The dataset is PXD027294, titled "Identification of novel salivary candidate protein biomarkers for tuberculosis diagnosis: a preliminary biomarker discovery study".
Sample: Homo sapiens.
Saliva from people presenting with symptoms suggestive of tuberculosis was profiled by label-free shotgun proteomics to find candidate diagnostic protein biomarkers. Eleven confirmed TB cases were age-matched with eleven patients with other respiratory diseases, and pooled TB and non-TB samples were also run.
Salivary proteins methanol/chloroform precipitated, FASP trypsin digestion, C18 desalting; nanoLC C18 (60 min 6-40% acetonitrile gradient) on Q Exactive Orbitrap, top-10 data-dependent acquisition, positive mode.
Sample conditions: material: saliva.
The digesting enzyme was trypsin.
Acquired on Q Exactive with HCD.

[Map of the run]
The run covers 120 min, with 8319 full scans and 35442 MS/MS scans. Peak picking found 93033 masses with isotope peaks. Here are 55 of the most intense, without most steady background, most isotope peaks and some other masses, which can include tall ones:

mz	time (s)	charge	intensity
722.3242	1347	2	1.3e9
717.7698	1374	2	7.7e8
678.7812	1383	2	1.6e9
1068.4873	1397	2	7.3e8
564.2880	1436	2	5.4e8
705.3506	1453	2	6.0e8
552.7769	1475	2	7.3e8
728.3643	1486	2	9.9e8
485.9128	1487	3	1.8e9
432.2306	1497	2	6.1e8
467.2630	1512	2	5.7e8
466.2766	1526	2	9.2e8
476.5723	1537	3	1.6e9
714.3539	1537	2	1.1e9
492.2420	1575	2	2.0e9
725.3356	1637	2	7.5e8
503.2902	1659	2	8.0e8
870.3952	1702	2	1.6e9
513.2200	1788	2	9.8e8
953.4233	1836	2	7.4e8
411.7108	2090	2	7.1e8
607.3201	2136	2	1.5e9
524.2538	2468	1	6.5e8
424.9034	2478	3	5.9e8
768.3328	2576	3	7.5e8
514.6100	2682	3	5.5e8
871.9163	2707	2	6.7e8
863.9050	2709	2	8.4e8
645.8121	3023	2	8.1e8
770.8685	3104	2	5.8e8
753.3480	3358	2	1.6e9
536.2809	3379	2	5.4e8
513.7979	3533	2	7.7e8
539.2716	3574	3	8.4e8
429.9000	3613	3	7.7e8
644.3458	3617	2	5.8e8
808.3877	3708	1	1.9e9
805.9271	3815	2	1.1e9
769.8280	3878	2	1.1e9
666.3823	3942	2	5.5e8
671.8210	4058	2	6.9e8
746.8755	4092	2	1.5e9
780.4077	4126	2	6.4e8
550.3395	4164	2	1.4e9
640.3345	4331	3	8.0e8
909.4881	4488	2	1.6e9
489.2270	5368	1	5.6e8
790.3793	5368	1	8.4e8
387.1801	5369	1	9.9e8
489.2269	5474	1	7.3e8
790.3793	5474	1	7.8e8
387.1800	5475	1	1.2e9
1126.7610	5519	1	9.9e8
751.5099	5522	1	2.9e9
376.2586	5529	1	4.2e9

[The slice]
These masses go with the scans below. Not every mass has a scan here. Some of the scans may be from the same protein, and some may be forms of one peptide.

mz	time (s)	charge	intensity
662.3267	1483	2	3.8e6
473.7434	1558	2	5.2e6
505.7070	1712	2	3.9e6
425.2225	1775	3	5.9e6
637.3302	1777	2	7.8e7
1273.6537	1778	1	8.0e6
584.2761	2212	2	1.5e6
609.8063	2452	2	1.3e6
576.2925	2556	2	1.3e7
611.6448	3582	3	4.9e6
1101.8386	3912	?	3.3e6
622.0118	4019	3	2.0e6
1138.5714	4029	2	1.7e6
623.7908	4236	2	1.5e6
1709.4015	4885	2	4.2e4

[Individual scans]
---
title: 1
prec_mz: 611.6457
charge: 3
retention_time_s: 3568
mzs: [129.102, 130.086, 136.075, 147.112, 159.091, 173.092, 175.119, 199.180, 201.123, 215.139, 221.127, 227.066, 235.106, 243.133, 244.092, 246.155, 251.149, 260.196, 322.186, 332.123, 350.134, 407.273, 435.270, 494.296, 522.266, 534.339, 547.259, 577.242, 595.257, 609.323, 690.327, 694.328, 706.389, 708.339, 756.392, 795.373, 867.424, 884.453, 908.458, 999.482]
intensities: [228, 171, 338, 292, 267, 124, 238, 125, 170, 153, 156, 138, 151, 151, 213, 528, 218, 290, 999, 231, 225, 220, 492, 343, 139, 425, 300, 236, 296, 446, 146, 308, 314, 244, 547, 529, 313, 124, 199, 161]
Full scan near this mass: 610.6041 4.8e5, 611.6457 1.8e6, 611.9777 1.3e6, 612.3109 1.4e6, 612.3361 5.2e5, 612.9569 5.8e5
Fragment annotation: y1 at 147.112, y2 at 260.196, y4 at 494.296, y5 at 609.323, y6 at 756.392, y7 at 884.453, y8 at 999.482, b3 at 322.186, b4 at 435.270, b5 at 534.339, b7 at 706.389, y1-H2O at 129.102, y1-NH3 at 130.086, y7-NH3 at 867.424, a4 at 407.273, internal SF at 235.106, internal DQ at 244.092, internal HL at 251.149, internal FDS-H2O at 332.123, internal FDS at 350.134
Likeliest peptide: LAHLVGDQDQFDSFLK, 99%
From: Aminopeptidase B (RNPEP, Q9H4A4)

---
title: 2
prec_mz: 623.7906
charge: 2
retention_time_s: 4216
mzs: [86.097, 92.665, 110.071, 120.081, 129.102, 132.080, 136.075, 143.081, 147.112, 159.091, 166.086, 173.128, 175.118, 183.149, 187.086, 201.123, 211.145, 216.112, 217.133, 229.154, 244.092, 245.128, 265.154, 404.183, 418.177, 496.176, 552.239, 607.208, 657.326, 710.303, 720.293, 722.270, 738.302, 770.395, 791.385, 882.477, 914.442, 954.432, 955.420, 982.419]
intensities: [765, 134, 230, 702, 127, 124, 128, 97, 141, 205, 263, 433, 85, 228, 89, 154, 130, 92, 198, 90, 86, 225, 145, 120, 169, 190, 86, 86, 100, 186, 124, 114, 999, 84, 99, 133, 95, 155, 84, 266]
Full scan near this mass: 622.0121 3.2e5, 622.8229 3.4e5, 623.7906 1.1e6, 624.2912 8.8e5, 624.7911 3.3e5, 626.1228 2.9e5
Fragment annotation: y1 at 166.086, y2 at 265.154, b5 at 496.176, b7 at 738.302, b8^2 at 418.177, b9 at 982.419, b6-H2O at 607.208, b7-H2O at 720.293, a7 at 710.303, a9 at 954.432, internal LP-CO at 183.149, internal LP at 211.145, internal PF-CO at 217.133, internal PF at 245.128, L/I immonium at 86.097, H immonium at 110.071, F immonium at 120.081
Likeliest peptide: ADHGDELPFVF, 99%
From: Cocaine esterase (CES2, O00748)

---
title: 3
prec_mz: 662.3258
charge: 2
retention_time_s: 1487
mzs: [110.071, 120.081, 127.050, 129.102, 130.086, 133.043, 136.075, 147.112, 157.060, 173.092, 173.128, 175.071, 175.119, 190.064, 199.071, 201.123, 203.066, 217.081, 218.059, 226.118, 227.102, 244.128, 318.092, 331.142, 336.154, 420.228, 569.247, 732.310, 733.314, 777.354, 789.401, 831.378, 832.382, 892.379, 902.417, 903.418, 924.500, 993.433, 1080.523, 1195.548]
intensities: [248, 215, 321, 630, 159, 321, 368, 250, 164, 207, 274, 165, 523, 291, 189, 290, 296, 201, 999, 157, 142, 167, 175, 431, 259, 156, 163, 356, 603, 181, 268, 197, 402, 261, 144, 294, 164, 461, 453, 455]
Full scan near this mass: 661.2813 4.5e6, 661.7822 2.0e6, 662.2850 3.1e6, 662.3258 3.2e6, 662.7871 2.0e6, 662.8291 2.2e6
Fragment annotation: y1 at 175.119, y6 at 789.401, y9 at 1080.523, y10 at 1195.548, b2 at 244.128, b2-H2O at 226.118, b2-NH3 at 227.102, F immonium at 120.081
Likeliest peptide: KDSGFQMNQLR, 90%
From: Serotransferrin (TF, P02787)
Probably mixed in: C[+57.0215]GLTDNENC[+57.0215]LK, 2+, precursor 662.29. Ions: y1 at 147.112, b2 at 218.059, b3 at 331.142, y3 at 420.228, y6 at 777.354, y7 at 892.379, y8 at 993.433

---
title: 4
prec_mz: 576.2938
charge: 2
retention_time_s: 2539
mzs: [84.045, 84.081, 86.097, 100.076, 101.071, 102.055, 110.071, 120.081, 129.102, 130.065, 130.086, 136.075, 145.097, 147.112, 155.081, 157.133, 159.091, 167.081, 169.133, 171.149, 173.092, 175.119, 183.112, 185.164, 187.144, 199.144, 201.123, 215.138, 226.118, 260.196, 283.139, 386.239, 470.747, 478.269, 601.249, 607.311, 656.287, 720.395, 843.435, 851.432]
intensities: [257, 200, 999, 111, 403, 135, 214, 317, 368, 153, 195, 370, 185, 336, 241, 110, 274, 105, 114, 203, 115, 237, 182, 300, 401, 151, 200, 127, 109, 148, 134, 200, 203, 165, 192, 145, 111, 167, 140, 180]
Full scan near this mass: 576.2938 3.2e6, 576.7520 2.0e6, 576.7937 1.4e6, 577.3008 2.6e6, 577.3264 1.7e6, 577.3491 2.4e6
Fragment annotation: y1 at 147.112, y2 at 260.196, y4 at 478.269, y5 at 607.311, y6 at 720.395, y7 at 851.432, b2 at 173.092, y1-H2O at 129.102, y1-NH3 at 130.086, b2-H2O at 155.081, b3-H2O at 283.139, a2 at 145.097, E-H2O immonium at 84.045, K-NH3 immonium at 84.081, L/I immonium at 86.097, Q immonium at 101.071, E immonium at 102.055
Likeliest peptide: ATQMLESMIK, 99%
From: Pyruvate kinase PKM (PKM, P14618)

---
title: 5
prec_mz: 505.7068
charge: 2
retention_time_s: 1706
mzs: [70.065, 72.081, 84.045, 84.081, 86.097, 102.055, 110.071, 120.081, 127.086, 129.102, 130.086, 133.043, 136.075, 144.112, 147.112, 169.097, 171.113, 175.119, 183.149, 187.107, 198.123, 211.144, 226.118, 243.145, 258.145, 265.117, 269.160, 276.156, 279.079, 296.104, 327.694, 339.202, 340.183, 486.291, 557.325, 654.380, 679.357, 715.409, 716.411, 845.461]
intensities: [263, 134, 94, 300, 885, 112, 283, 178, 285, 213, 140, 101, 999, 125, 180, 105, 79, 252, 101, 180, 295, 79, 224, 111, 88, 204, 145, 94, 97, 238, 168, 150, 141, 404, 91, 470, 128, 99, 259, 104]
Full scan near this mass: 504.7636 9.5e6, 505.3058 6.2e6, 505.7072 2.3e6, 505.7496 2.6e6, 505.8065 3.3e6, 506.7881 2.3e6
Fragment annotation: none
Likeliest peptide: none found

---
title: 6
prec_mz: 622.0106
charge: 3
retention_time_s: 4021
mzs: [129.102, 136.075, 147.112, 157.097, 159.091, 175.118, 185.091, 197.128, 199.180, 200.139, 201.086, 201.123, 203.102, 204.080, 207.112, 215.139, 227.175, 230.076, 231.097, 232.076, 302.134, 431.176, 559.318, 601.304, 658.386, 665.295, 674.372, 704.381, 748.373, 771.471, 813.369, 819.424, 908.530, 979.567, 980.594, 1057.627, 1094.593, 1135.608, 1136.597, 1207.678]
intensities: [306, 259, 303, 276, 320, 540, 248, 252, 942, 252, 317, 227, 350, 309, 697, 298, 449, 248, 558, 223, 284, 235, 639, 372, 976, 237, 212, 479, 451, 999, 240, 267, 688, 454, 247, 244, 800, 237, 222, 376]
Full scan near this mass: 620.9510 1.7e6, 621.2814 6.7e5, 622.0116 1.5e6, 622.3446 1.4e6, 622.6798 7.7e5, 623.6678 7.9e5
Fragment annotation: y1 at 175.118, y5 at 559.318, y6 at 658.386, y7 at 771.471, y8 at 908.530, y9 at 979.567, y10 at 1094.593, y11 at 1207.678, y13^2 at 704.381, y15^2 at 819.424, b2 at 227.175, a2 at 199.180, internal LT-H2O at 197.128, internal EA at 201.086, internal TE-CO at 203.102, internal LT at 215.139, internal TE at 231.097, internal TEA at 302.134, internal TEAE at 431.176
Likeliest peptide: ILTEAEIDAHLVALAER, 99%
From: Proteasome subunit alpha type-6 (PSMA6, P60900)

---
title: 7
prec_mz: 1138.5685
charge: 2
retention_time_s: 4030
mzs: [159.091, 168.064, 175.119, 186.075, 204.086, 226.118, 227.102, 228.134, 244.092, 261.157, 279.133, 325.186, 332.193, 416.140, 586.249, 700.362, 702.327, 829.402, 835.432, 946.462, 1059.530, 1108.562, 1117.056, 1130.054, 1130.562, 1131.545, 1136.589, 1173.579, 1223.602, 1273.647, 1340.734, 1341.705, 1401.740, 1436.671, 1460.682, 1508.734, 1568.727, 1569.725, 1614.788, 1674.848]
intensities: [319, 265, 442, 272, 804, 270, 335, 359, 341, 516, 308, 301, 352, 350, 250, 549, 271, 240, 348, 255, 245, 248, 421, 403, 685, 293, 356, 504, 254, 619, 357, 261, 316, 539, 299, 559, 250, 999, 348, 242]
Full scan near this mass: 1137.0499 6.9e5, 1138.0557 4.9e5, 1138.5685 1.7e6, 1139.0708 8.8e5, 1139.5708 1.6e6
Fragment annotation: none
Likeliest peptide: no peptide assigned

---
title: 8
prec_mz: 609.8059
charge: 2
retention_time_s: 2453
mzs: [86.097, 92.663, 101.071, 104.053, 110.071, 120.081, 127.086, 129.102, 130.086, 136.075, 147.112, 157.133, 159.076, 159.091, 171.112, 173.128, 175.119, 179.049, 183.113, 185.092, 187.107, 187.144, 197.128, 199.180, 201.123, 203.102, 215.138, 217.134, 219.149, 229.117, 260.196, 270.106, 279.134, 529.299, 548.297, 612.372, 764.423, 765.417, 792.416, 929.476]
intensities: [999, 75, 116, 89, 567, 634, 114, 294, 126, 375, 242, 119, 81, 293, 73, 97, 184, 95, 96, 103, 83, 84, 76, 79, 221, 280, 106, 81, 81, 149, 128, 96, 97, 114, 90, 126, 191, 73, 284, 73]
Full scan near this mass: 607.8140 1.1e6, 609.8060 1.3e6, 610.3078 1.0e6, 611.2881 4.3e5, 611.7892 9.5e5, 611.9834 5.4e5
Fragment annotation: y2 at 203.102, b4 at 548.297, b6 at 792.416, b7 at 929.476, y2-H2O at 185.092, a6 at 764.423, H immonium at 110.071, F immonium at 120.081
Likeliest peptide: RPFFPFHSPS, 65%
From: Alpha-crystallin B chain (CRYAB, P02511), if the peptide is right

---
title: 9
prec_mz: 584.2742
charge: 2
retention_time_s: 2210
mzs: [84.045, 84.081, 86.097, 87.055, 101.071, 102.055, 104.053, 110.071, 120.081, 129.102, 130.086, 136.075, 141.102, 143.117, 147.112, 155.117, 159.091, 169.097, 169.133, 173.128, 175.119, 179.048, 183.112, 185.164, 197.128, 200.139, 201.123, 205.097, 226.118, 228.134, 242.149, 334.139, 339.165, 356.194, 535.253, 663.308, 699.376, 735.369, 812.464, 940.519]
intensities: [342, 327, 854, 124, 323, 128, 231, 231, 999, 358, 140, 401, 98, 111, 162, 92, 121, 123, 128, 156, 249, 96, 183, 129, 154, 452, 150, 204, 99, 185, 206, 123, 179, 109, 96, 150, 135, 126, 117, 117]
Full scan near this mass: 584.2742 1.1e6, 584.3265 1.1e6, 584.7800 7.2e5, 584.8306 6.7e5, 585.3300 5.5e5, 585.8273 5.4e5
Fragment annotation: b5 at 535.253, b6 at 663.308, y2-H2O at 242.149, y3-H2O at 356.194, b2-H2O at 226.118, Q-NH3 immonium at 84.045, K-NH3 immonium at 84.081, L/I immonium at 86.097, N immonium at 87.055, Q immonium at 101.071, M immonium at 104.053, F immonium at 120.081
Likeliest peptide: KDSGFQMNQL, 60%
From: Serotransferrin (TF, P02787), if the peptide is right

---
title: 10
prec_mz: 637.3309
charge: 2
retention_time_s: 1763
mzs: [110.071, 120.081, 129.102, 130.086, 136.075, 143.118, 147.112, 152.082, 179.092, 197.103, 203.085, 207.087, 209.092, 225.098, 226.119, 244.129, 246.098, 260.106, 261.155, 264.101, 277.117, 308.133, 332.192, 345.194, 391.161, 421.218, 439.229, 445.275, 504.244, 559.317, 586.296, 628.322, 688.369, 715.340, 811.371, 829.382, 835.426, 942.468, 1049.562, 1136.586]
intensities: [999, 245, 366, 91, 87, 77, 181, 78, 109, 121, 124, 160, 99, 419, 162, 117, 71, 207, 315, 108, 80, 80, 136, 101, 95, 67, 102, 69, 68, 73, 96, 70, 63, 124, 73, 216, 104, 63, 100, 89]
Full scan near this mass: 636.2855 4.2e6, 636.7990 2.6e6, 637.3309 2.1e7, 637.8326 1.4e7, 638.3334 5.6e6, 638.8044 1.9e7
Fragment annotation: y1 at 147.112, y2 at 261.155, y3 at 332.192, y4 at 445.275, y5 at 559.317, y7 at 835.426, y9 at 1049.562, y10 at 1136.586, b2 at 225.098, b4 at 439.229, b5 at 586.296, b6 at 715.340, b7 at 829.382, b8 at 942.468, y1-H2O at 129.102, y1-NH3 at 130.086, y2-NH3 at 244.129, b2-H2O at 207.087, b3-H2O at 308.133, b4-H2O at 421.218, b7-H2O at 811.371, a2 at 197.103, parent-H2O^2 at 628.322, internal FE at 277.117, internal FEN at 391.161, internal IFEN at 504.244, H immonium at 110.071, F immonium at 120.081
Likeliest peptide: HSTIFENLANK, 99%
From: Serotransferrin (TF, P02787)

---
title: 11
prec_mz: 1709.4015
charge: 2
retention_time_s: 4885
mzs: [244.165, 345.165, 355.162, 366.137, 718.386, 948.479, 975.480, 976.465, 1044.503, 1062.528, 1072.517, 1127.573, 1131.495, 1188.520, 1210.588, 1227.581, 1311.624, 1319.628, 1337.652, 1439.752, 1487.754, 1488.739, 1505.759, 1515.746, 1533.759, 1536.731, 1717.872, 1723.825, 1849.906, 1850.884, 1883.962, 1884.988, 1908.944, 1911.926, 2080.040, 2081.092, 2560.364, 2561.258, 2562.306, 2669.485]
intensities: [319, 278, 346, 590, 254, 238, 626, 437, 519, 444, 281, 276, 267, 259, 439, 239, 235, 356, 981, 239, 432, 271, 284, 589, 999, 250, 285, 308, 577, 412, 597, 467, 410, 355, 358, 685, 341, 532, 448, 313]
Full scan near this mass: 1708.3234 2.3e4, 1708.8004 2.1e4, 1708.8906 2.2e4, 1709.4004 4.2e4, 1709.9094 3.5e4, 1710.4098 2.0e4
Fragment annotation: y2 at 244.165, y13 at 1488.739, y17 at 1884.988, y19 at 2081.092, b6 at 718.386, b10 at 1062.528, b12 at 1337.652, b14 at 1533.759, b16 at 1717.872, b3-H2O at 345.165, b10-H2O at 1044.503, b12-H2O at 1319.628, b14-H2O at 1515.746, internal PQE at 355.162
Likeliest peptide: HPQELLASADFQPVPSIVGVNNN[+0.9840]EFGWLIPK, 25%; HPQELLASADFQPVPSIVGVN[+0.9840]NNEFGWLIPK, 15%; HPQELLASADFQPVPSIVGVNN[+0.9840]NEFGWLIPK, 15%
From: Cocaine esterase (CES2, O00748), if the peptide is right

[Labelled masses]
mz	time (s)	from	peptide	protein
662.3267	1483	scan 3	KDSGFQMNQLR	TF
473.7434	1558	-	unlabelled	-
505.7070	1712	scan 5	unlabelled	-
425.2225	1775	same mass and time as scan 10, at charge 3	HSTIFENLANK	TF
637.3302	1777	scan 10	HSTIFENLANK	TF
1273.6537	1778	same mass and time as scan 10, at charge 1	HSTIFENLANK	TF
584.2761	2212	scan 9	KDSGFQMNQL (uncertain)	TF, if the peptide is right
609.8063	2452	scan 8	RPFFPFHSPS (uncertain)	CRYAB, if the peptide is right
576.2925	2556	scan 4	ATQMLESMIK	PKM
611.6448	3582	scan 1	LAHLVGDQDQFDSFLK	RNPEP
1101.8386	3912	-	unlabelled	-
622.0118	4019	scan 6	ILTEAEIDAHLVALAER	PSMA6
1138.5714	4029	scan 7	unlabelled	-
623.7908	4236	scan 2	ADHGDELPFVF	CES2
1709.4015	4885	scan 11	HPQELLASADFQPVPSIVGVNNN[+0.9840]EFGWLIPK (only a guess)	CES2, if the peptide is right

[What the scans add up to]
- Scans 3 and 10: 2 peptides of Serotransferrin (TF, P02787). These scans cover residues 122-132 and 226-236 of its 698 residues. Scan 9 may belong here too.